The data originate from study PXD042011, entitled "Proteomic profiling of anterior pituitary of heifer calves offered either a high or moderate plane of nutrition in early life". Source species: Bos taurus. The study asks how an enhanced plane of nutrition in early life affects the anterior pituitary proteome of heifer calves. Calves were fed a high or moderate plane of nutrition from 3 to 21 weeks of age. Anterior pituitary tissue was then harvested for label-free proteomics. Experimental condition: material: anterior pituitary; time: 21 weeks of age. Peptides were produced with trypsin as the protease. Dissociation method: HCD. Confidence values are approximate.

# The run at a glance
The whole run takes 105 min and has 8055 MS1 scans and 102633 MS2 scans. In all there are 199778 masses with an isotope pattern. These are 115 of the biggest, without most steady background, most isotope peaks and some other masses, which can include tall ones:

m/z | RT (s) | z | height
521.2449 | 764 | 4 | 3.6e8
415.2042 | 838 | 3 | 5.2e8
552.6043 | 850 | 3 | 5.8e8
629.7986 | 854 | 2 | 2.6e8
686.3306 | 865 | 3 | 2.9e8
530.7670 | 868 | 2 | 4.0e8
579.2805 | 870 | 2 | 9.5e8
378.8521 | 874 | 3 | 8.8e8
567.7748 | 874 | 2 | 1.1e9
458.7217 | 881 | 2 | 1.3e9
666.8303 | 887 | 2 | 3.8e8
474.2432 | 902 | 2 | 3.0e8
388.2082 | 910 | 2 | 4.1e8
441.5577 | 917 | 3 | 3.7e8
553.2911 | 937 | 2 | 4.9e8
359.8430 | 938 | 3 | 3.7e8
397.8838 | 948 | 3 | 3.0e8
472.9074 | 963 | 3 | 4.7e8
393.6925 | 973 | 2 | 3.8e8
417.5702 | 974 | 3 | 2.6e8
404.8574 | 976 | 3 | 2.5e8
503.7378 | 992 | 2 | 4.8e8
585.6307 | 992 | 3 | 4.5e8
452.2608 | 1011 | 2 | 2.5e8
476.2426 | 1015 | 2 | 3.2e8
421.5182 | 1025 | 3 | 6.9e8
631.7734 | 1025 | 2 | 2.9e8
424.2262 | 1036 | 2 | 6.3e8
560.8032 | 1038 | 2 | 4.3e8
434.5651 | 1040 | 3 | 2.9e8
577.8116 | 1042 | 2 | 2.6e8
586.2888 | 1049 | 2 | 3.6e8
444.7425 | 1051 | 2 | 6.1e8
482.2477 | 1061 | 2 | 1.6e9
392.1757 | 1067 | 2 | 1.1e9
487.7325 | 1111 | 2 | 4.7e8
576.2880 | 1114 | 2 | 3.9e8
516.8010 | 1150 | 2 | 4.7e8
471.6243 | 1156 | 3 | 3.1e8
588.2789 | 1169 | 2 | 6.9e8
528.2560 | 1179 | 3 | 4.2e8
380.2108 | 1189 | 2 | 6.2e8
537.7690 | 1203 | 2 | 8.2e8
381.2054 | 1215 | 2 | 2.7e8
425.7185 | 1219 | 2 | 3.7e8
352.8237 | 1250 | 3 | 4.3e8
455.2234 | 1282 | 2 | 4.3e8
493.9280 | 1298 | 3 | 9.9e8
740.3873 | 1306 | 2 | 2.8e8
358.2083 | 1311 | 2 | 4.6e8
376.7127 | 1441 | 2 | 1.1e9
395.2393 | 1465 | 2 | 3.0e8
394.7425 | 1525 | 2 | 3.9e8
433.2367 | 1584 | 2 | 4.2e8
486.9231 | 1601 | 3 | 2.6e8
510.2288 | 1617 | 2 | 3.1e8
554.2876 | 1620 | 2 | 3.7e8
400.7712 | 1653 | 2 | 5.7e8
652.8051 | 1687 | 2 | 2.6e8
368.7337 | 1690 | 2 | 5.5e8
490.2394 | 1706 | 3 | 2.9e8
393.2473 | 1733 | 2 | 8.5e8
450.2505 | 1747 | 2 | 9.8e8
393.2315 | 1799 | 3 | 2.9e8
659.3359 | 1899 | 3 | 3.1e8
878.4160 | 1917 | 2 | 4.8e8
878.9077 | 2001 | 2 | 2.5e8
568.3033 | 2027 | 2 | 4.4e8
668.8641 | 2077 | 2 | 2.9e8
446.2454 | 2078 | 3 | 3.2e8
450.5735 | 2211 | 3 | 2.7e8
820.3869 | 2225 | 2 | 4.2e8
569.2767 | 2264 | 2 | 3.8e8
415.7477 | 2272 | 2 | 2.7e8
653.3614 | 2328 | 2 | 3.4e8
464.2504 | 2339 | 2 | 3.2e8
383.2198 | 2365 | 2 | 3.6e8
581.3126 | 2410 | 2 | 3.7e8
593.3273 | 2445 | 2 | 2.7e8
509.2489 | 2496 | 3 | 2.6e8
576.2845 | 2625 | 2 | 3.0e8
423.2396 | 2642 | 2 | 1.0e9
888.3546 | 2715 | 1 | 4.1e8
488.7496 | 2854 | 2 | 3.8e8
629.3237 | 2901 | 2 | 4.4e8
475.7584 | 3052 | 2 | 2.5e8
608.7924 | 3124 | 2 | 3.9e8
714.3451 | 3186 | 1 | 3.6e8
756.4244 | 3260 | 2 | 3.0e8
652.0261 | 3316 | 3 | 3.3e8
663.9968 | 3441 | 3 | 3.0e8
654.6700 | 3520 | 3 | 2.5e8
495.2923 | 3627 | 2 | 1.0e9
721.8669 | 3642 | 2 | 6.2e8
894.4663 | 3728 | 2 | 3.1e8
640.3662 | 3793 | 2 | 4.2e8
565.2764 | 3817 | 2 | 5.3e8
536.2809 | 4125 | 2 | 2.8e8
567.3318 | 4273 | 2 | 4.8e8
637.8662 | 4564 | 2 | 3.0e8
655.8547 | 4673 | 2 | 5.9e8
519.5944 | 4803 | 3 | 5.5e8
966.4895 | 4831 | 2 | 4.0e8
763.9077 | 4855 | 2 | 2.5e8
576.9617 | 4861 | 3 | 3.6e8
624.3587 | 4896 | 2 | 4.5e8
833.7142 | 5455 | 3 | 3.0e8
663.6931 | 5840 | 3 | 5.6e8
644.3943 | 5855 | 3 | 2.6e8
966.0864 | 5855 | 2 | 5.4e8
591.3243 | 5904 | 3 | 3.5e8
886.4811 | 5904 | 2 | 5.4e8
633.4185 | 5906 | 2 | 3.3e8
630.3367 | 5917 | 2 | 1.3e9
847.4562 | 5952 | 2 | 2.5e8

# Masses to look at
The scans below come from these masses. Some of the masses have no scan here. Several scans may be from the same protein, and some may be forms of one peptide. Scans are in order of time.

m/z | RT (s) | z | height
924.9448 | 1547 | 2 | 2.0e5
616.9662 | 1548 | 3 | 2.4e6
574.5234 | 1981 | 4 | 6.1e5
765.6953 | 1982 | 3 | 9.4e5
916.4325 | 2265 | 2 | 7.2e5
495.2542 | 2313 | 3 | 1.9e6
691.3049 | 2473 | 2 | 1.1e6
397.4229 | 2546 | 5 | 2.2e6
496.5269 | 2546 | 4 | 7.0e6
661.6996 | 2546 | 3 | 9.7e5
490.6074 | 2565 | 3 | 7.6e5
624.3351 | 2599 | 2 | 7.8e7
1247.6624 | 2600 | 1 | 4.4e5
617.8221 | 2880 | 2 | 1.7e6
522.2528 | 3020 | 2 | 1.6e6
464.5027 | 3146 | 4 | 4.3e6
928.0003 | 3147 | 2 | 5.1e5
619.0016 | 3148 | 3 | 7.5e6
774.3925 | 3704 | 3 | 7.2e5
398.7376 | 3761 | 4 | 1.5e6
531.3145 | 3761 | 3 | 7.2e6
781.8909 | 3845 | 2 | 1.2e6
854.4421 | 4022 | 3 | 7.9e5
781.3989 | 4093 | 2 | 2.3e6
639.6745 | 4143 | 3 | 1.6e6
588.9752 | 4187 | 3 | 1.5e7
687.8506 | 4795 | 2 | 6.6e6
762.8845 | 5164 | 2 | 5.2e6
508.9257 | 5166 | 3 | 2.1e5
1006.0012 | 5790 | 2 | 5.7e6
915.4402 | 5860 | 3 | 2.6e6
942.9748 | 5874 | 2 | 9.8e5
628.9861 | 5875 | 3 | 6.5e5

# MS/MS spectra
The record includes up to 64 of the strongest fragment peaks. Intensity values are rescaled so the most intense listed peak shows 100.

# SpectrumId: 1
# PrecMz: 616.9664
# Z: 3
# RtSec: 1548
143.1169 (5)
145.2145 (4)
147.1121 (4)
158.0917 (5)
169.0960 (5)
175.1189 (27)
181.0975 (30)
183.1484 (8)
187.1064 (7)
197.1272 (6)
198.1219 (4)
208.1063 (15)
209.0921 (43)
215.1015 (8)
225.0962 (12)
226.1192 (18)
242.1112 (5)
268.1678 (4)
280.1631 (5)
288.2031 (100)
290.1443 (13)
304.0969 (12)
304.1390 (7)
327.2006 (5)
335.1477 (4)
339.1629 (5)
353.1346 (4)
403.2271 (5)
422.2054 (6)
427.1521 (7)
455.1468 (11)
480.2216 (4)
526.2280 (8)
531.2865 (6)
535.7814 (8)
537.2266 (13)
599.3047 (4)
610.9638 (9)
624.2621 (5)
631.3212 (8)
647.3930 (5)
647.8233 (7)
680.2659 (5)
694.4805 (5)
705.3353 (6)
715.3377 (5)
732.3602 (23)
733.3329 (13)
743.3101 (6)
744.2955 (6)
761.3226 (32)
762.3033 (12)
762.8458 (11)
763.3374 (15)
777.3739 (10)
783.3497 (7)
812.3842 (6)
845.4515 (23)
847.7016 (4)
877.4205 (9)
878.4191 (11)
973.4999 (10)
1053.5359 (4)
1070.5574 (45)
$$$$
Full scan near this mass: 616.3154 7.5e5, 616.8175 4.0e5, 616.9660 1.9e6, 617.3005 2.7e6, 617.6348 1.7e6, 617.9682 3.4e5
Best candidate: QPVDDSHPQLNSQDLR
Match probability: 99%
Source protein: SPARC-like protein 1 (SPARCL1, Q3SYW7)
Marked peaks: 288.2031 y2; 1070.5574 y9; 209.0921 b2-NH3; 761.3226 b7-H2O; 175.1189 y1; 845.4515 y7; 732.3602 y6; 226.1192 b2; 208.1063 b2-H2O; 537.2266 b5-H2O; 762.3033 b7-NH3; 225.0962 SH internal; 762.8458 y13(2+); 455.1468 DDSH internal; 973.4999 y8; 610.9638 p-H2O(3+); 535.7814 y9(2+); 215.1015 VD internal; 647.8233 y11(2+); 187.1064 VD-CO internal; 531.2865 y4; 812.3842 y14(2+); 705.3353 y12(2+); 197.1272 PV internal; 422.2054 b4-H2O; 715.3377 y6-NH3; 624.2621 b6-H2O; 158.0917 y1-NH3; 403.2271 y3; 198.1219 a2; 1053.5359 y9-NH3

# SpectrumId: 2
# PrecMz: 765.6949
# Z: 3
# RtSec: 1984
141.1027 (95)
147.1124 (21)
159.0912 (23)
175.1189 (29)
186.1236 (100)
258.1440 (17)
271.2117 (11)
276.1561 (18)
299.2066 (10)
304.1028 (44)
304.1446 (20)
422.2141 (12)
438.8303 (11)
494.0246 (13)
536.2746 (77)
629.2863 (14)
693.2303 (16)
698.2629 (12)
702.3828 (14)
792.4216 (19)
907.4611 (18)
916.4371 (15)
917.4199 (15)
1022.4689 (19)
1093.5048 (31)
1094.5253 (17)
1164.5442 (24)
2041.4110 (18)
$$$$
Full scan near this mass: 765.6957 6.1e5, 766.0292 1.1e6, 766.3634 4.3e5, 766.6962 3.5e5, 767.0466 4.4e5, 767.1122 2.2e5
Best candidate: (+57.02)-KLGEMWNNTAADDKQPYEK
Match probability: 85%
Source protein: High mobility group protein B1 (HMGB1, P10103)
Marked peaks: 186.1236 b1; 141.1027 b2-H2O(2+); 536.2746 y4; 1093.5048 y9; 1164.5442 y10; 159.0912 imm(W); 147.1124 y1; 1022.4689 y8; 792.4216 y6; 276.1561 y2; 907.4611 y7; 258.1440 y2-H2O; 916.4371 b7; 271.2117 a2; 299.2066 b2

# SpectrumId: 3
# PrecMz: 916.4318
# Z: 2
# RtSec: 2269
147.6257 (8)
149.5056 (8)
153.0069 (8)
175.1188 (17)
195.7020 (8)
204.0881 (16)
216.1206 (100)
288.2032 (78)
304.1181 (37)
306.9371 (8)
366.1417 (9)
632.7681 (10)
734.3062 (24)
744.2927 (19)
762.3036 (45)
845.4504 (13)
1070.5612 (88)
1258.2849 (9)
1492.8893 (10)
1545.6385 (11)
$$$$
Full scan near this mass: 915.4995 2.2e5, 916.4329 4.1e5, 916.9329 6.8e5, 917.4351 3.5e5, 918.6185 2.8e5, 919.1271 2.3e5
Relative to scan 1, this peptide measures about 17.03 Da lighter. Recurring here: that scan's y1, y2, y7 and y9.
Best candidate: (-17.03)-QPVDDSHPQLNSQDLR
Match probability: 90%
Source protein: SPARC-like protein 1 (SPARCL1, Q3SYW7)
Marked peaks: 1070.5612 y9; 288.2032 y2; 762.3036 b7; 734.3062 a7; 744.2927 b7-H2O; 175.1188 y1; 845.4504 y7

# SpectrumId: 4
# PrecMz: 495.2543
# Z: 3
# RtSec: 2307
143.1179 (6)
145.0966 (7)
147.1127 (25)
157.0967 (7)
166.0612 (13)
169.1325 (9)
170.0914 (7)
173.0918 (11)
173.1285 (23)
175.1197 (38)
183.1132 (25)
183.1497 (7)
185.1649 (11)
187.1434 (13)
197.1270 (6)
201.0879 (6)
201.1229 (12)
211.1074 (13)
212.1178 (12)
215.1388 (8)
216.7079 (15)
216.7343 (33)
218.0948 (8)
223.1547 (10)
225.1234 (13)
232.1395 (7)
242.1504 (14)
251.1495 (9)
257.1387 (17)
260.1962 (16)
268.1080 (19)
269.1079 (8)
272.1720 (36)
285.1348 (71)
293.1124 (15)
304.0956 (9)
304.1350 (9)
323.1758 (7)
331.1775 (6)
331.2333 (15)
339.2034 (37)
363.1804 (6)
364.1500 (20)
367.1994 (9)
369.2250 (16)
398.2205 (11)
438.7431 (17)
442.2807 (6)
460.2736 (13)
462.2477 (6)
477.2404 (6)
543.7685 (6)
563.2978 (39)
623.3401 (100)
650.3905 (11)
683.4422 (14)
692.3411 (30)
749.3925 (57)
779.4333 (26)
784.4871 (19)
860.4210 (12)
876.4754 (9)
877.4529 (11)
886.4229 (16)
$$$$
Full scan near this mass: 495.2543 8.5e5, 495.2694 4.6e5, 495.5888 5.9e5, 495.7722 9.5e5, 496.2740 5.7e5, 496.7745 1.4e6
Best candidate: FHITVGHETVMGR
Match probability: 99%
Source protein: Selenocysteine-specific elongation factor (EEFSEC, A3KN48)
Marked peaks: 285.1348 b2; 563.2978 y5; 175.1197 y1; 692.3411 y6; 257.1387 a2; 886.4229 y8; 398.2205 b3; 232.1395 y2; 543.7685 y10(2+); 462.2477 y4; 363.1804 y3

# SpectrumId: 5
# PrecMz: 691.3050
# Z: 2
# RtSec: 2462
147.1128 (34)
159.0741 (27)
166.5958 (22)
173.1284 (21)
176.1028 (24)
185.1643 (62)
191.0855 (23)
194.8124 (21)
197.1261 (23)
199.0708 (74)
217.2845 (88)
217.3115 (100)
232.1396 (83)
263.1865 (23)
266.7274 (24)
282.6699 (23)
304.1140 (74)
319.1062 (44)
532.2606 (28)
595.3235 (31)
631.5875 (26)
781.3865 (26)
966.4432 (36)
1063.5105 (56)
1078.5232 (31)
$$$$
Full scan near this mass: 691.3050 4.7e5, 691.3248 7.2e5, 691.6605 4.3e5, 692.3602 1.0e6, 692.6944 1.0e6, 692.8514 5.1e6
Best candidate: TGC(+57.02)PPC(+57.02)NPGFFK
Match probability: 90%
Source protein: Endosome-lysosome associated apoptosis and autophagy regulator 1 (ELAPOR1, A0AAA9SZ40)
Marked peaks: 1063.5105 y9; 319.1062 b3; 966.4432 y8; 147.1128 y1; 595.3235 y5; 532.2606 y9(2+); 159.0741 b2

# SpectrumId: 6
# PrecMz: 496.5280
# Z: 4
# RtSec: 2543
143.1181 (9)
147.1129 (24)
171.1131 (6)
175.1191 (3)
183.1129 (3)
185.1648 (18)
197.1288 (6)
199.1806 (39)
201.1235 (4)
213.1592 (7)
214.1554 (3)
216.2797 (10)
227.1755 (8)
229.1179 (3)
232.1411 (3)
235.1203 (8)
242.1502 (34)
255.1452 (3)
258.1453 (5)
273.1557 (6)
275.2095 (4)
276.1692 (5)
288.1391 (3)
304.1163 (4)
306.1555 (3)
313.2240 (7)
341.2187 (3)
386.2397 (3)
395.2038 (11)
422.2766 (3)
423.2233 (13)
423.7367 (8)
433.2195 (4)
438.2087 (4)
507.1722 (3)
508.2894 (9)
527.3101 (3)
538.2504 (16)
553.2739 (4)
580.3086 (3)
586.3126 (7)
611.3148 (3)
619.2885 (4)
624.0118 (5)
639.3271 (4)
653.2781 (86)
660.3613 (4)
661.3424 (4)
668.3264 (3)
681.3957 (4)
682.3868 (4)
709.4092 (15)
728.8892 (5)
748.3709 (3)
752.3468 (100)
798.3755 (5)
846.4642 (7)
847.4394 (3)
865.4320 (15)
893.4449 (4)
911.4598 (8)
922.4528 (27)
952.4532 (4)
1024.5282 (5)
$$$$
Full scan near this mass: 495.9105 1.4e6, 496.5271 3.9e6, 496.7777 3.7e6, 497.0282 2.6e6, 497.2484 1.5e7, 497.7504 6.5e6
Best candidate: ILGSGVHSSSVLHGMVFKK
Match probability: 99%
Source protein: T-complex protein 1 subunit theta (CCT8, Q3ZCI9)
Marked peaks: 199.1806 a2; 147.1129 y1; 709.4092 y6; 227.1755 b2; 423.7367 y7(2+); 846.4642 y7; 586.3126 y17(3+); 728.8892 y13(2+); 1024.5282 b11; 258.1453 LGS internal; 624.0118 y18(3+); 275.2095 y2; 660.3613 y12(2+); 422.2766 y3; 288.1391 GMV internal
Probably co-isolated: AGLVDDFEK, charge 2, m/z 497.25; its peaks: 242.1502 b3; 341.2187 b4; 423.2233 y3; 538.2504 y4; 653.2781 y5; 752.3468 y6; 865.4320 y7; 922.4528 y8

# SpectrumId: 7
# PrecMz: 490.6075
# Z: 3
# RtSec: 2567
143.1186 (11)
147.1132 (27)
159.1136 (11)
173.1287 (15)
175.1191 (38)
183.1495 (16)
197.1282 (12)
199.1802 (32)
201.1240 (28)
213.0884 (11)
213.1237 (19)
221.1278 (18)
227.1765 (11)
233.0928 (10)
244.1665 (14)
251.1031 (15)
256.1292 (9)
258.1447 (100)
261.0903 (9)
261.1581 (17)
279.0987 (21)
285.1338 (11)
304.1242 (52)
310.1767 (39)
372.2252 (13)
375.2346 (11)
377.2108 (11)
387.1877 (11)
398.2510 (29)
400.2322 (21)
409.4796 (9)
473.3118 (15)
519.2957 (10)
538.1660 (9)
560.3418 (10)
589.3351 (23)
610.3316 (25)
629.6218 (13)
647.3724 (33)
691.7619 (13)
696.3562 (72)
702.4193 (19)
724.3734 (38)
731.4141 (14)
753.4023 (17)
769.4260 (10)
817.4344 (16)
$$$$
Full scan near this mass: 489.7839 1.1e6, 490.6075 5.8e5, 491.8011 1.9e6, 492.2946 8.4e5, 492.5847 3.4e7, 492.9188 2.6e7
Best candidate: ARGLPDNVSSVLNK
Match probability: 99%
Source protein: UTP--glucose-1-phosphate uridylyltransferase (UGP2, Q07130)
Marked peaks: 724.3734 b7; 647.3724 y6; 398.2510 b4; 147.1132 y1; 610.3316 b6; 261.1581 y2; 473.3118 y4; 560.3418 y5

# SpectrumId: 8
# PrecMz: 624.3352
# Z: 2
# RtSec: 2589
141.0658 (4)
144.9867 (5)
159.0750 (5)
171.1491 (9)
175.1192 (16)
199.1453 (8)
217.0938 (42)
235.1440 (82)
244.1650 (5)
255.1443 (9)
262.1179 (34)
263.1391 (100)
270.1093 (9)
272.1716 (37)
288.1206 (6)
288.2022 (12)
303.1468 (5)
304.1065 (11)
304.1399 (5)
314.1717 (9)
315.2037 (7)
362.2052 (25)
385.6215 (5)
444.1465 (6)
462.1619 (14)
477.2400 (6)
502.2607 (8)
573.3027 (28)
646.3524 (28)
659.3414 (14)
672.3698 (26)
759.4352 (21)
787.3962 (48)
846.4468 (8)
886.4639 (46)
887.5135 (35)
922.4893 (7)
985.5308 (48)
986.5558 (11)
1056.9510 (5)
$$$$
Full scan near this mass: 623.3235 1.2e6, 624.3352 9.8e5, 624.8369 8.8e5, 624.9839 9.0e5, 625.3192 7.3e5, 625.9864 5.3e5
Best candidate: VYVVDVATEPR
Match probability: 99%
Source protein: Methanethiol oxidase (SELENBP1, Q2KJ32)
Marked peaks: 263.1391 b2; 235.1440 a2; 787.3962 y7; 985.5308 y9; 886.4639 y8; 272.1716 y2; 573.3027 y5; 672.3698 y6; 362.2052 b3; 175.1192 y1; 255.1443 y2-NH3; 314.1717 VVD internal; 171.1491 VV-CO internal; 502.2607 y4; 199.1453 VV internal

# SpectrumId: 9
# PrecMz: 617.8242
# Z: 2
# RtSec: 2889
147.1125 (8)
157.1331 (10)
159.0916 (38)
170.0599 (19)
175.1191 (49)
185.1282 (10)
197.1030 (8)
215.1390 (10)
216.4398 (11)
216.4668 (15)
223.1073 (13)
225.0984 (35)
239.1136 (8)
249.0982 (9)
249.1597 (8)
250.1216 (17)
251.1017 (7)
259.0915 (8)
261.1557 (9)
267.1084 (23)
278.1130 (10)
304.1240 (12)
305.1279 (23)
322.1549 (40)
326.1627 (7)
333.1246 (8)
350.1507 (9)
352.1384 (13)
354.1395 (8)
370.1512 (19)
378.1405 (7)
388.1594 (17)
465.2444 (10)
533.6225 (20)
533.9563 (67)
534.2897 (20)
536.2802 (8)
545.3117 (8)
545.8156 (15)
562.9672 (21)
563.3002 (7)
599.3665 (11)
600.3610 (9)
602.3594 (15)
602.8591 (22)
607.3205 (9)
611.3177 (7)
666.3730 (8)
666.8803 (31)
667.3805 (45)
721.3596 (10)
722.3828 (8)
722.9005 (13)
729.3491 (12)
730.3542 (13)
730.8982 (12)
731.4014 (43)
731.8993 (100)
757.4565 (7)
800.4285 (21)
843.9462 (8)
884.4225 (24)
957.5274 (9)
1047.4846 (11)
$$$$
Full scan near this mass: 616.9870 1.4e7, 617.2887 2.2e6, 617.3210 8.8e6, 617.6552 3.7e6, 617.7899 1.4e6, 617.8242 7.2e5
Best candidate: NYAESALPTLR
Match probability: 90%
Source protein: Selenocysteine-specific elongation factor (EEFSEC, A3KN48)
Marked peaks: 175.1191 y1; 250.1216 a2; 278.1130 b2; 957.5274 y9; 757.4565 y7
Probably co-isolated: WYYNAAGFNK, charge 2, m/z 617.29; its peaks: 147.1125 y1; 261.1557 y2; 350.1507 b2; 465.2444 y4; 536.2802 y5; 607.3205 y6; 721.3596 y7; 884.4225 y8; 1047.4846 y9

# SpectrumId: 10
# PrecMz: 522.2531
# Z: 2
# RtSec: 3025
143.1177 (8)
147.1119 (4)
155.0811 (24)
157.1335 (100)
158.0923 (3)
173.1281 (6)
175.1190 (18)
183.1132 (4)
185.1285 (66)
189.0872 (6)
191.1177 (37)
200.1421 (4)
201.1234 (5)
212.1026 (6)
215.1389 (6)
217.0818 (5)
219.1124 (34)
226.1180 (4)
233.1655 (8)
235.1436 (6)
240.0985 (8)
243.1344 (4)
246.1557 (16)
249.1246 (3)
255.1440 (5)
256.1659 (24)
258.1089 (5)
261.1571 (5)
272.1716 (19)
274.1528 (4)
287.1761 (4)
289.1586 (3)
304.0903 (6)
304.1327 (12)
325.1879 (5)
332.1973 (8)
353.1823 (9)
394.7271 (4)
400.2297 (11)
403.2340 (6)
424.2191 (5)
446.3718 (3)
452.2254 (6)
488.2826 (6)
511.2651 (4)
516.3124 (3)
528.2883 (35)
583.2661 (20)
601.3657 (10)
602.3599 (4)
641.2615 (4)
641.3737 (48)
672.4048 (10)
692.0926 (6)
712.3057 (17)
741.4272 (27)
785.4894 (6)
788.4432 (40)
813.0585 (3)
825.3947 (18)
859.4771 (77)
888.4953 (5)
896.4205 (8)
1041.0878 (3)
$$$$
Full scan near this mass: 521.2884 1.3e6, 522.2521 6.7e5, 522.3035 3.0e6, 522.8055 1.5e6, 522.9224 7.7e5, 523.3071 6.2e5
Best candidate: FALEMYNR
Match probability: 99%
Source protein: Cathepsin F (CTSF, Q0VCU3)
Marked peaks: 191.1177 a2; 219.1124 b2; 583.2661 y4; 175.1190 y1; 825.3947 y6; 712.3057 y5; 896.4205 y7; 332.1973 b3; 452.2254 y3; 289.1586 y2; 158.0923 y1-NH3
Probably co-isolated: AIAFLQQPR, charge 2, m/z 522.30; its peaks: 185.1285 b2; 256.1659 b3; 272.1716 y2; 400.2297 y3; 403.2340 b4; 528.2883 y4; 641.3737 y5; 788.4432 y6; 859.4771 y7

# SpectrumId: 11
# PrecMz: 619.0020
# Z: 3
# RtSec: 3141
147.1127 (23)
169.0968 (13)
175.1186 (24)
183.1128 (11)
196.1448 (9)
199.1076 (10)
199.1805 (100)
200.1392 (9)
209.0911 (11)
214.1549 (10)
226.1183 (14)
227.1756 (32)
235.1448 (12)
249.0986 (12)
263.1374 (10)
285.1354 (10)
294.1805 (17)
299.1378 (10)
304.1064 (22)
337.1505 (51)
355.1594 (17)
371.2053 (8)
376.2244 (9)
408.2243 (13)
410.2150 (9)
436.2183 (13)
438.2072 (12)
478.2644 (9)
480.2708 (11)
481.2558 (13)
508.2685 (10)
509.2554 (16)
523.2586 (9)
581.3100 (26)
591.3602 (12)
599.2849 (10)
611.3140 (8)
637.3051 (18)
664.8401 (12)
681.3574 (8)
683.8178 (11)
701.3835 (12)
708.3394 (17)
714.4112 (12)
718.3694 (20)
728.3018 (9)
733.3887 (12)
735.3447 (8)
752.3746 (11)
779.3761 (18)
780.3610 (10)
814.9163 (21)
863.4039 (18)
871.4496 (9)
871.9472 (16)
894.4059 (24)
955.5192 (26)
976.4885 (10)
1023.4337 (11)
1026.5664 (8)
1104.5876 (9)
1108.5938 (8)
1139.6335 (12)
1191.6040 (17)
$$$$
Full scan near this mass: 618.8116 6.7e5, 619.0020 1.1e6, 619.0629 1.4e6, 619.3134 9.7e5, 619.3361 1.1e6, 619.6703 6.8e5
Relative to scan 6, the neutral mass is about 128.10 Da lighter. Recurring here: that scan's b2 and y1. Moved by the same mass, divided by the ion's charge: scan 6's y3 to 294.1805 (y2 here), y6 to 581.3100 (y5 here), y7 to 718.3694 (y6 here), y13(2+) to 664.8401 (y12(2+) here).
Best candidate: ILGSGVHSSSVLHGMVFK
Match probability: 99%
Source protein: T-complex protein 1 subunit theta (CCT8, Q3ZCI9)
Marked peaks: 199.1805 a2; 227.1756 b2; 581.3100 y5; 147.1127 y1; 814.9163 y16(2+); 718.3694 y6; 294.1805 y2; 1191.6040 y11; 871.9472 y17(2+) M+1; 733.3887 b8-H2O; 664.8401 y12(2+); 1104.5876 y10; 871.4496 y17(2+); 376.2244 y3-NH3

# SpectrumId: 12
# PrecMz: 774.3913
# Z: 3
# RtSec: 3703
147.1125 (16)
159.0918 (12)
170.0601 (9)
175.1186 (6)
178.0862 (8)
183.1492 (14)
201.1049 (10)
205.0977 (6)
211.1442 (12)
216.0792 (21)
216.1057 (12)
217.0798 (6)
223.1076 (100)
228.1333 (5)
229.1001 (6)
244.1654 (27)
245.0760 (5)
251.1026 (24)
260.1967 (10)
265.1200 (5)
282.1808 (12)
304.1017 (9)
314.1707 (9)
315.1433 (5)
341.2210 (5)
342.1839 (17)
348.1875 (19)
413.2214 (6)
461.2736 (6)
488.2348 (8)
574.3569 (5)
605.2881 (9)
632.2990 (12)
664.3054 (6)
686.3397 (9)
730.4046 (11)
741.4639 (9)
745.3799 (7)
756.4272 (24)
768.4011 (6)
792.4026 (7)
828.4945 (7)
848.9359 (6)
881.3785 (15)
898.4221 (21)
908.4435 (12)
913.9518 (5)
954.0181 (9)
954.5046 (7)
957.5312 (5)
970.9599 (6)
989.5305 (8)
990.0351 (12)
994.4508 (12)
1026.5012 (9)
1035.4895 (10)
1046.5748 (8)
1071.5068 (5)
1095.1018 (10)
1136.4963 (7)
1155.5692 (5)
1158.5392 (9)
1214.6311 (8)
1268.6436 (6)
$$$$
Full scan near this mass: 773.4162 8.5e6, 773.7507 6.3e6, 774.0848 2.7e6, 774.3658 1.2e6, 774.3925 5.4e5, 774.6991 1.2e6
Best candidate: RGTLLSLSEQELLDC(+57.02)DKTDK
Match probability: 90%
Source protein: Cathepsin F (CTSF, Q0VCU3)
Marked peaks: 147.1125 y1; 881.3785 y7; 994.4508 y8; 741.4639 b7; 1214.6311 b11; 828.4945 b8; 768.4011 p-H2O(3+); 957.5312 b9

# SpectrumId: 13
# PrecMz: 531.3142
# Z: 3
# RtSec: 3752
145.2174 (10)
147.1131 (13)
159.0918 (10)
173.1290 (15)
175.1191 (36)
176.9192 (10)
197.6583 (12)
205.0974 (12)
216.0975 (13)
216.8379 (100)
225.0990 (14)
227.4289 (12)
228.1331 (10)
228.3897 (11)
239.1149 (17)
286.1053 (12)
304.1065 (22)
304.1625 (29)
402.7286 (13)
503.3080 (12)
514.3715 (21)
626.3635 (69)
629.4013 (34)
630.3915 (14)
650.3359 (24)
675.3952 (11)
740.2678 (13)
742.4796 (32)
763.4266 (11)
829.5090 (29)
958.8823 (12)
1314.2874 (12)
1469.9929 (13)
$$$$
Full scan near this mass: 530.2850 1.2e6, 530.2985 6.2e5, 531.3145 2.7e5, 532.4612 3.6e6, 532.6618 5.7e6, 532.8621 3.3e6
Best candidate: RLLAGDHSIDLLLR
Match probability: 90%
Source protein: SPARC-like protein 1 (SPARCL1, Q3SYW7)
Marked peaks: 626.3635 b6; 175.1191 y1; 629.4013 y5; 742.4796 y6; 829.5090 y7; 514.3715 y4; 763.4266 b7

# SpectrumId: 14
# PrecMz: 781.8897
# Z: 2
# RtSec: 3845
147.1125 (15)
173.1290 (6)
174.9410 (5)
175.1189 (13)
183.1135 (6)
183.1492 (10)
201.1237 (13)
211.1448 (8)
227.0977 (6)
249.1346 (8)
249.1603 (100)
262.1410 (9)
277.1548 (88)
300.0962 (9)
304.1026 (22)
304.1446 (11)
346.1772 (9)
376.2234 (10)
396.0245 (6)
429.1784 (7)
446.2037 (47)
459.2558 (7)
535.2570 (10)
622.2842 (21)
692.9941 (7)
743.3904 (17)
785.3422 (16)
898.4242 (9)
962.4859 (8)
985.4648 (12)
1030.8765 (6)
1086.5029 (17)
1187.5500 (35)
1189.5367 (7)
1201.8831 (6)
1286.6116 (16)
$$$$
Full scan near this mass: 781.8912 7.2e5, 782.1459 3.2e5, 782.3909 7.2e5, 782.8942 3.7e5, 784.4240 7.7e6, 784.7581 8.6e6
Best candidate: LYVTTSLYSAW(+15.99)DK
Match probability: 75%
Source protein: Methanethiol oxidase (SELENBP1, Q2KJ32), if the peptide is right
Marked peaks: 249.1603 a2; 277.1548 b2; 446.2037 y3-H2O; 1187.5500 y10; 622.2842 y5; 1086.5029 y9; 1286.6116 y11; 785.3422 y6; 147.1125 y1; 201.1237 VT internal; 985.4648 y8; 376.2234 b3; 535.2570 y4; 898.4242 y7; 262.1410 y2; 459.2558 b4-H2O; 173.1290 VT-CO internal; 183.1135 VT-H2O internal

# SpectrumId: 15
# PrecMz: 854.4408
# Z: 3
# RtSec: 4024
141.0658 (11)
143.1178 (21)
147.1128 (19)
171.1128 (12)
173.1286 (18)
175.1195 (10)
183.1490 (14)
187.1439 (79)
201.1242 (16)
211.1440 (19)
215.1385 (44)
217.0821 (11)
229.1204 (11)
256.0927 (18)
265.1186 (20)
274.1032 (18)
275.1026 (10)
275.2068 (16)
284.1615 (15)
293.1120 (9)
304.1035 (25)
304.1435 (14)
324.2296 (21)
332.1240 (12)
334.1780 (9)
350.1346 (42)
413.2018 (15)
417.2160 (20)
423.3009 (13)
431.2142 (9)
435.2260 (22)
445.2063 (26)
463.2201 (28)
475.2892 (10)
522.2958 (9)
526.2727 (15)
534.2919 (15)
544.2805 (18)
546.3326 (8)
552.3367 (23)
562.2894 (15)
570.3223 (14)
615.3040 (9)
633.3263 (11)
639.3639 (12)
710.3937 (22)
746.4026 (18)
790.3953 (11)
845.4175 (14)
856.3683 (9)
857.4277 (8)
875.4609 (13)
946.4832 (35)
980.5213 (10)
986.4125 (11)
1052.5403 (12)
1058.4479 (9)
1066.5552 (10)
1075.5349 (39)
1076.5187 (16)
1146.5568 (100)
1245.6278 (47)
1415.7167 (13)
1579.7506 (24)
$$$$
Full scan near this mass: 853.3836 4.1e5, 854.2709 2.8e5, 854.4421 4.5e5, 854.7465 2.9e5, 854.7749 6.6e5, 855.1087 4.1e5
Best candidate: TLSEPLLVEPTDDVNEVAINHGAK
Match probability: 90%
Source protein: SPARC-like protein 1 (SPARCL1, Q3SYW7)
Marked peaks: 187.1439 a2; 215.1385 b2; 1579.7506 y15; 552.3367 PLLVE internal; 710.3937 y7; 324.2296 PLL internal; 147.1128 y1; 201.1242 y2-NH3; 526.2727 y5; 413.2018 b4-H2O; 284.1615 b3-H2O; 639.3639 y6; 1052.5403 y10; 790.3953 y15(2+); 431.2142 b4

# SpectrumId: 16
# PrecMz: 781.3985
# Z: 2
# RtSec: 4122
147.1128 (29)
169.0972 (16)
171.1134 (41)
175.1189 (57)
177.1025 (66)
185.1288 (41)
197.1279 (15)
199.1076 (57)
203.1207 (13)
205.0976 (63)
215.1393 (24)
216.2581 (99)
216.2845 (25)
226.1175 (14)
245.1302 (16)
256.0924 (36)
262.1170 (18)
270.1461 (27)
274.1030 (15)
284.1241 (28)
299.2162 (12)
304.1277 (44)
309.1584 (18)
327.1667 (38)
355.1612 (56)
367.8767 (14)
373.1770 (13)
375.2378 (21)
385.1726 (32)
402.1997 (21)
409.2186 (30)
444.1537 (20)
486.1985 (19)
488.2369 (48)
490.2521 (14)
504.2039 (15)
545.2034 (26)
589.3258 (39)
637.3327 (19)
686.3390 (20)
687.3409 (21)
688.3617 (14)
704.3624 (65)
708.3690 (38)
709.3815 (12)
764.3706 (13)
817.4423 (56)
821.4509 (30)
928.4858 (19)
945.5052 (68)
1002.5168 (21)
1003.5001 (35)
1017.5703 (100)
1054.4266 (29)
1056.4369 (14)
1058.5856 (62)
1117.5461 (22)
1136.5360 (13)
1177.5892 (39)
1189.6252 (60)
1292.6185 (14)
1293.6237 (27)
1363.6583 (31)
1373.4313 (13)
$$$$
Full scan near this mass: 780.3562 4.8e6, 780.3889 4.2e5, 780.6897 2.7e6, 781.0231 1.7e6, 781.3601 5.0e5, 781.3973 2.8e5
Best candidate: EGSVMLQIDVDTVR
Match probability: 99%
Source protein: Methanethiol oxidase (SELENBP1, Q2KJ32)
Marked peaks: 945.5052 y8; 704.3624 y6; 1058.5856 y9; 1189.6252 y10; 175.1189 y1; 817.4423 y7; 355.1612 b4-H2O; 589.3258 y5; 708.3690 y13-NH3(2+); 256.0924 b3-H2O; 409.2186 y7(2+); 375.2378 y3; 687.3409 y6-NH3; 686.3390 y6-H2O; 928.4858 y8-NH3; 486.1985 b5-H2O; 274.1030 b3; 504.2039 b5; 688.3617 y12(2+); 373.1770 b4

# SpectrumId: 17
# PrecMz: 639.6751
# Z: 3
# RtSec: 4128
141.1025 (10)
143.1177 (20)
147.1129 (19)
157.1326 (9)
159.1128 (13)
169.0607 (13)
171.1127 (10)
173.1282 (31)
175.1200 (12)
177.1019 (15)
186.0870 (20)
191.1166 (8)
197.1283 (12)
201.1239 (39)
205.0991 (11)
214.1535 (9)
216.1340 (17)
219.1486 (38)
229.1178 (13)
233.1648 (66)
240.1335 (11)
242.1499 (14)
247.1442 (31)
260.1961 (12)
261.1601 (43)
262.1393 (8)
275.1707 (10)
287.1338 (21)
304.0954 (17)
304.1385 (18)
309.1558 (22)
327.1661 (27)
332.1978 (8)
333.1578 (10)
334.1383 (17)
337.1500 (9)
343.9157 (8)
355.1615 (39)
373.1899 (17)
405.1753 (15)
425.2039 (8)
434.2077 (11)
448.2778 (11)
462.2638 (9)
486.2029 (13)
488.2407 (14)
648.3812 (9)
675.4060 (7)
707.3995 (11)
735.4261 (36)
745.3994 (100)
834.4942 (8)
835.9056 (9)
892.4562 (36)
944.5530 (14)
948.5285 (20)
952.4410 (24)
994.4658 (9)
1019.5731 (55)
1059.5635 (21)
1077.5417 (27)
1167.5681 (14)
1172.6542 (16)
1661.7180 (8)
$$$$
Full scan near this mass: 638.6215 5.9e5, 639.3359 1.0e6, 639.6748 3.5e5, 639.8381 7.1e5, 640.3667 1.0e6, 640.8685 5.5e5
Against scan 16, this peptide measures about 355.22 Da heavier. Moved by the same mass: scan 16's y5 to 944.5530 (y9 here), y6 to 1059.5635 (y10 here), y7 to 1172.6542 (y11 here).
Best candidate: EGSVMLQIDVDTVRGGLK
Match probability: 90%
Source protein: Methanethiol oxidase (SELENBP1, Q2KJ32)
Marked peaks: 355.1615 b4-H2O; 1059.5635 y10; 147.1129 y1; 1172.6542 y11; 944.5530 y9; 486.2029 b5-H2O; 159.1128 y3(2+); 169.0607 b2-H2O; 260.1961 y2; 707.3995 y13(2+)
Probably co-isolated: FLANVSTVLTSK, charge 2, m/z 640.37; its peaks: 261.1601 b2; 332.1978 b3; 448.2778 y4; 735.4261 y7; 834.4942 y8; 948.5285 y9; 1019.5731 y10

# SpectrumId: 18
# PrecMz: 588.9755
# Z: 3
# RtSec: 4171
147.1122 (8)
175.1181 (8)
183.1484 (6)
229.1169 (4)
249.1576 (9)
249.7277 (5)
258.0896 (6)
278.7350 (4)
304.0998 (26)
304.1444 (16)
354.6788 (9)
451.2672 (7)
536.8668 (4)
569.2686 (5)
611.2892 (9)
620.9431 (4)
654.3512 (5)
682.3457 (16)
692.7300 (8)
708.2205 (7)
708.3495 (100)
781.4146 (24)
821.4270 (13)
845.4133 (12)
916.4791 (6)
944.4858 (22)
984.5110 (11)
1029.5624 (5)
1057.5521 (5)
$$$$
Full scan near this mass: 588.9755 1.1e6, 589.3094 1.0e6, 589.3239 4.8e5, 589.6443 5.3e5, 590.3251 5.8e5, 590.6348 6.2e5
Best candidate: GPREELVYLPC(+57.02)IYR
Match probability: 99%
Source protein: Methanethiol oxidase (SELENBP1, Q2KJ32)
Marked peaks: 708.3495 y5; 781.4146 b7; 944.4858 b8; 682.3457 b6; 821.4270 y6; 984.5110 y7; 611.2892 y4; 354.6788 y5(2+); 175.1181 y1; 451.2672 y3; 258.0896 PC(+57.02) internal; 1057.5521 b9; 569.2686 b5; 654.3512 y10-H2O(2+)

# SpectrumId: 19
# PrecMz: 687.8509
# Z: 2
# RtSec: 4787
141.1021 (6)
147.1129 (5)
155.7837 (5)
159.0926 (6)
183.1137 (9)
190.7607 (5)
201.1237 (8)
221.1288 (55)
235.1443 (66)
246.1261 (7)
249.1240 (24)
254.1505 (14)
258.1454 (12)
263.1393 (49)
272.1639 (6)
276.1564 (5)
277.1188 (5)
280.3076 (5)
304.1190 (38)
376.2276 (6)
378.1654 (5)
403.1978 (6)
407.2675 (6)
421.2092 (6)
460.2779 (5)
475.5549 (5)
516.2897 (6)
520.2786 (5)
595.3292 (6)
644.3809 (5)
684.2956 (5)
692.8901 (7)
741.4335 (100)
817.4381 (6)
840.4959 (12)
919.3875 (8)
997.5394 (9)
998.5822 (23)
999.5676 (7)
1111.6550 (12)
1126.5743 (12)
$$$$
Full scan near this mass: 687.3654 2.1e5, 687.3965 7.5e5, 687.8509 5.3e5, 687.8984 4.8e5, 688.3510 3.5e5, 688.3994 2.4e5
Best candidate: TFEYNFLALEK
Match probability: 99%
Source protein: Endosome-lysosome associated apoptosis and autophagy regulator 1 (ELAPOR1, A0AAA9SZ40)
Marked peaks: 221.1288 a2; 249.1240 b2; 1126.5743 y9; 258.1454 y2-H2O; 997.5394 y8; 147.1129 y1; 276.1564 y2; 460.2779 y4; 378.1654 b3

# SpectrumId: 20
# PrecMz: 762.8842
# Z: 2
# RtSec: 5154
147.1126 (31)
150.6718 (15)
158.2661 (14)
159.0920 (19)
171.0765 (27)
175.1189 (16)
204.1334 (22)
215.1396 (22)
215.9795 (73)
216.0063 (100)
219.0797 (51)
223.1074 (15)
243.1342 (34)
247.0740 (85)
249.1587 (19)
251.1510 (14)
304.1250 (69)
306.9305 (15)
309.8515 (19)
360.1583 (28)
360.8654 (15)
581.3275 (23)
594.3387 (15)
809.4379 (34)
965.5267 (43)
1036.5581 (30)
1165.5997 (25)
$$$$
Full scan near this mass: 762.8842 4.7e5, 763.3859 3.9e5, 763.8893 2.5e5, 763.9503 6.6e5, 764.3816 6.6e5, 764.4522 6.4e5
Best candidate: DMLEAGVLDTYLGK
Match probability: 99%
Source protein: T-complex protein 1 subunit theta (CCT8, Q3ZCI9)
Marked peaks: 247.0740 b2; 219.0797 a2; 965.5267 y9; 243.1342 LE internal; 809.4379 y7; 147.1126 y1; 1036.5581 y10; 360.1583 b3; 1165.5997 y11; 581.3275 y5; 215.1396 LE-CO internal; 204.1334 y2

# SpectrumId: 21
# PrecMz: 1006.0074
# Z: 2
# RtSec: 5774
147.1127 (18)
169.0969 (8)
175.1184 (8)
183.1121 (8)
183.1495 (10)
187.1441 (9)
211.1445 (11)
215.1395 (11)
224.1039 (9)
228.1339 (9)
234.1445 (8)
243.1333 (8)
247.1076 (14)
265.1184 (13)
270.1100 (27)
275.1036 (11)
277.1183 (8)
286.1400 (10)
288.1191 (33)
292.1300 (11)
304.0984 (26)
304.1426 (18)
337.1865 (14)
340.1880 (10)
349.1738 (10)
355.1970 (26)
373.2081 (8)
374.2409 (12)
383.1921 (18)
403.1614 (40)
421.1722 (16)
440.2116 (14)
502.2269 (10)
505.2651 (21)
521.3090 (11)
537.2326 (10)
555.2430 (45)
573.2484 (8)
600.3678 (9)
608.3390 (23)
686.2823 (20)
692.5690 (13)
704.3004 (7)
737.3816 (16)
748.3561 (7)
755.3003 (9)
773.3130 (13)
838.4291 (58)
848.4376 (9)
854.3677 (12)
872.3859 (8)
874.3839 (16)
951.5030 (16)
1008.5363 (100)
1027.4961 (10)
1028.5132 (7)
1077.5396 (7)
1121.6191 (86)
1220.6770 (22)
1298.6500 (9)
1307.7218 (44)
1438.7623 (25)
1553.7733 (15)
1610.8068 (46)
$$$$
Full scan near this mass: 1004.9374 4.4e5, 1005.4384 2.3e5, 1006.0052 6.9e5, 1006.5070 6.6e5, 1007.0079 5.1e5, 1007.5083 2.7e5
Best candidate: EGTIGDMSVLGITESFQVK
Match probability: 99%
Source protein: T-complex protein 1 subunit beta (CCT2, Q3ZBH0)
Marked peaks: 1008.5363 y9; 1121.6191 y10; 838.4291 y7; 1610.8068 y15; 555.2430 b6-H2O; 1307.7218 y12; 288.1191 b3; 270.1100 b3-H2O; 304.0984 GDM internal; 1438.7623 y13; 608.3390 y5; 1220.6770 y11; 686.2823 b7-H2O; 383.1921 b4-H2O; 147.1127 y1; 737.3816 y6; 951.5030 y8; 1553.7733 y14; 440.2116 b5-H2O; 773.3130 b8-H2O; 374.2409 y3; 521.3090 y4; 215.1395 TI internal; 286.1400 IGD internal; 187.1441 TI-CO internal; 228.1339 QV internal; 872.3859 b9-H2O; 573.2484 b6

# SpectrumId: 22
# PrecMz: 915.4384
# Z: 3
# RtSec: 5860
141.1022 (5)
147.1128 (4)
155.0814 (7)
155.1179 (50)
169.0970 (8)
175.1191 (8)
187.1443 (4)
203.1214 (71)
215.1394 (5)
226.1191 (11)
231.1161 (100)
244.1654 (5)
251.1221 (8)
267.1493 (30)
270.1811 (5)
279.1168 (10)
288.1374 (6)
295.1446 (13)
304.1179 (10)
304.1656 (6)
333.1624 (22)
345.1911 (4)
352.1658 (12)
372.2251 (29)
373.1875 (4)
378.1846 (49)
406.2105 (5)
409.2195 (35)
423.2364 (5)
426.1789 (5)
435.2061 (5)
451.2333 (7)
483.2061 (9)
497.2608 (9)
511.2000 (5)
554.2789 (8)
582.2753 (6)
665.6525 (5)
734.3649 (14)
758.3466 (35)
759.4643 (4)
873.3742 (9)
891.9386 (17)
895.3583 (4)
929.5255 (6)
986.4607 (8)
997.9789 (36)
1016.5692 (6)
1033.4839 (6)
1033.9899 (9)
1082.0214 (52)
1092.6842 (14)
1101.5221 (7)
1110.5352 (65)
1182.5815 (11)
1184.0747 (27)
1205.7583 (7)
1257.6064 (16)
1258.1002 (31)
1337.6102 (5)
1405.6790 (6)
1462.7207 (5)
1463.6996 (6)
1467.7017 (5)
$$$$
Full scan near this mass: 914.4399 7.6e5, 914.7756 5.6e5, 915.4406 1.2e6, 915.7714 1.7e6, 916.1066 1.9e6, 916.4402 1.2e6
Best candidate: VMFFGPAPDSLDREPVLDSFDFSR
Match probability: 99%
Source protein: Selenocysteine-specific elongation factor (EEFSEC, A3KN48)
Marked peaks: 231.1161 b2; 203.1214 a2; 1110.5352 y20(2+); 1082.0214 y19(2+); 378.1846 b3; 997.9789 y17(2+); 409.2195 y3; 758.3466 y6; 1258.1002 y22(2+) M+1; 267.1493 FF-CO internal; 1184.0747 y21(2+); 891.9386 y15(2+); 1257.6064 y22(2+); 734.3649 y12(2+); 295.1446 FF internal; 352.1658 FFG internal; 226.1191 GPA internal; 1182.5815 y10; 279.1168 MF internal; 483.2061 MFFG internal; 873.3742 y7; 251.1221 MF-CO internal; 169.0970 PA internal; 554.2789 a5; 986.4607 y8; 175.1191 y1; 1101.5221 y20-H2O(2+); 155.0814 GP internal; 582.2753 b5; 141.1022 PA-CO internal; 373.1875 FGPA internal

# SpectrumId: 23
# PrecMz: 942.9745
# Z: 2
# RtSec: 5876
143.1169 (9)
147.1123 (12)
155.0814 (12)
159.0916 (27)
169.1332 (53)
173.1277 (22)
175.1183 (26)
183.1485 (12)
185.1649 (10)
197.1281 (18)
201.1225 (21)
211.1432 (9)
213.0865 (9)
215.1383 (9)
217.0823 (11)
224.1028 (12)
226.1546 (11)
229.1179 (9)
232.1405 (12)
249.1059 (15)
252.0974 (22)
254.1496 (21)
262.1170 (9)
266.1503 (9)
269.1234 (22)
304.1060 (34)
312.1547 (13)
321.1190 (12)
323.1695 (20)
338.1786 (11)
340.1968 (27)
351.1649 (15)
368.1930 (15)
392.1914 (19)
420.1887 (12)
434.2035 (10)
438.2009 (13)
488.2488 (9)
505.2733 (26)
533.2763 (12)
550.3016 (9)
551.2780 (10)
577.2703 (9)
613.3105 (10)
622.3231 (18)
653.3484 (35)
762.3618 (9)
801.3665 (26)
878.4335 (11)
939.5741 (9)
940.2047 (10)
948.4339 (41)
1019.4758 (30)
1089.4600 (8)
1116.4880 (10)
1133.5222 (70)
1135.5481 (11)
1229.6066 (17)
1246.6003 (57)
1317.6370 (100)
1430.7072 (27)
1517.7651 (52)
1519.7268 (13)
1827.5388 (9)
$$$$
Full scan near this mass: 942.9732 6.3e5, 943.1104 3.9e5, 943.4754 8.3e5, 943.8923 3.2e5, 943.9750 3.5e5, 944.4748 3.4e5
Best candidate: NGPVSIAINAFGMQFYR
Match probability: 99%
Source protein: Cathepsin F (CTSF, Q0VCU3)
Marked peaks: 1317.6370 y11; 1133.5222 y9; 1246.6003 y10; 169.1332 PV-CO internal; 1517.7651 y13; 948.4339 y7; 1019.4758 y8; 1430.7072 y12; 340.1968 a4; 801.3665 y6; 175.1183 y1; 173.1277 SI-CO internal; 252.0974 b3-NH3; 269.1234 b3; 201.1225 SI internal; 254.1496 GPV internal; 622.3231 b7-NH3; 197.1281 PV internal; 368.1930 b4; 351.1649 b4-NH3; 438.2009 b5-NH3; 155.0814 GP internal; 338.1786 y2; 551.2780 b6-NH3; 1116.4880 y9-NH3; 613.3105 y4; 550.3016 b6-H2O

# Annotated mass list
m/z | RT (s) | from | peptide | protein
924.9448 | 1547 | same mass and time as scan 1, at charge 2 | QPVDDSHPQLNSQDLR | SPARCL1
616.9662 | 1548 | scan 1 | QPVDDSHPQLNSQDLR | SPARCL1
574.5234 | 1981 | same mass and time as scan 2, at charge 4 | (+57.02)-KLGEMWNNTAADDKQPYEK | HMGB1
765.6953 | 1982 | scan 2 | (+57.02)-KLGEMWNNTAADDKQPYEK | HMGB1
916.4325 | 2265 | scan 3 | (-17.03)-QPVDDSHPQLNSQDLR | SPARCL1
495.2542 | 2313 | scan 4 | FHITVGHETVMGR | EEFSEC
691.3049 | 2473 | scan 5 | TGC(+57.02)PPC(+57.02)NPGFFK | ELAPOR1
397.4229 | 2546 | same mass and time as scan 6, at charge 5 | ILGSGVHSSSVLHGMVFKK | CCT8
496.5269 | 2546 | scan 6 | ILGSGVHSSSVLHGMVFKK | CCT8
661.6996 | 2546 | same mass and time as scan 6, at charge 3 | ILGSGVHSSSVLHGMVFKK | CCT8
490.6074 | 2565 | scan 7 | ARGLPDNVSSVLNK | UGP2
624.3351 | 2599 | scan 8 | VYVVDVATEPR | SELENBP1
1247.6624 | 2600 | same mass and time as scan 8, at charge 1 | VYVVDVATEPR | SELENBP1
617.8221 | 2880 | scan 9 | NYAESALPTLR | EEFSEC
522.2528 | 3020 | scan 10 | FALEMYNR | CTSF
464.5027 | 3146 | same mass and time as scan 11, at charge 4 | ILGSGVHSSSVLHGMVFK | CCT8
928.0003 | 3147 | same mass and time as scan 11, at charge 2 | ILGSGVHSSSVLHGMVFK | CCT8
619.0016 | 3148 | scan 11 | ILGSGVHSSSVLHGMVFK | CCT8
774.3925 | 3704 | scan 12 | RGTLLSLSEQELLDC(+57.02)DKTDK | CTSF
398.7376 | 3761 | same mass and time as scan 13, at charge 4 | RLLAGDHSIDLLLR | SPARCL1
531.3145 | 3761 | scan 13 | RLLAGDHSIDLLLR | SPARCL1
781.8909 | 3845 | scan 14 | LYVTTSLYSAW(+15.99)DK (uncertain) | SELENBP1, if the peptide is right
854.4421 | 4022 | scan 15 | TLSEPLLVEPTDDVNEVAINHGAK | SPARCL1
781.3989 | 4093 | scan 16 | EGSVMLQIDVDTVR | SELENBP1
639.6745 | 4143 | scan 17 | EGSVMLQIDVDTVRGGLK | SELENBP1
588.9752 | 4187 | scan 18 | GPREELVYLPC(+57.02)IYR | SELENBP1
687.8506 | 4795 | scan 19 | TFEYNFLALEK | ELAPOR1
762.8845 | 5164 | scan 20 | DMLEAGVLDTYLGK | CCT8
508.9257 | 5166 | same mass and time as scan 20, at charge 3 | DMLEAGVLDTYLGK | CCT8
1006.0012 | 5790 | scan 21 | EGTIGDMSVLGITESFQVK | CCT2
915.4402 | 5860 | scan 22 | VMFFGPAPDSLDREPVLDSFDFSR | EEFSEC
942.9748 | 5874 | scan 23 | NGPVSIAINAFGMQFYR | CTSF
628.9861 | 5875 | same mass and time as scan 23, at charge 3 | NGPVSIAINAFGMQFYR | CTSF

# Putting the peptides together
- Scans 1, 3, 13 and 15: 3 peptides of SPARC-like protein 1 (SPARCL1, Q3SYW7). These scans cover residues 171-186, 313-336 and 556-569 of its 654 residues.
- Scans 4, 9 and 22: 3 peptides of Selenocysteine-specific elongation factor (EEFSEC, A3KN48). These scans cover residues 329-365 and 452-462 of its 589 residues.
- Scans 5 and 19: 2 peptides of Endosome-lysosome associated apoptosis and autophagy regulator 1 (ELAPOR1, A0AAA9SZ40). These scans cover residues 377-388 and 661-671 of its 1006 residues.
- Scans 6, 11 and 20: 3 peptides of T-complex protein 1 subunit theta (CCT8, Q3ZCI9). These scans cover residues 207-225 and 491-504 of its 548 residues.
- Scans 8, 16, 17 and 18: 4 peptides of Methanethiol oxidase (SELENBP1, Q2KJ32). These scans cover residues 21-34, 104-114 and 420-437 of its 472 residues. Scan 14 may belong here too.
- Scans 10, 12 and 23: 3 peptides of Cathepsin F (CTSF, Q0VCU3). These scans cover residues 45-52, 288-307 and 373-389 of its 460 residues.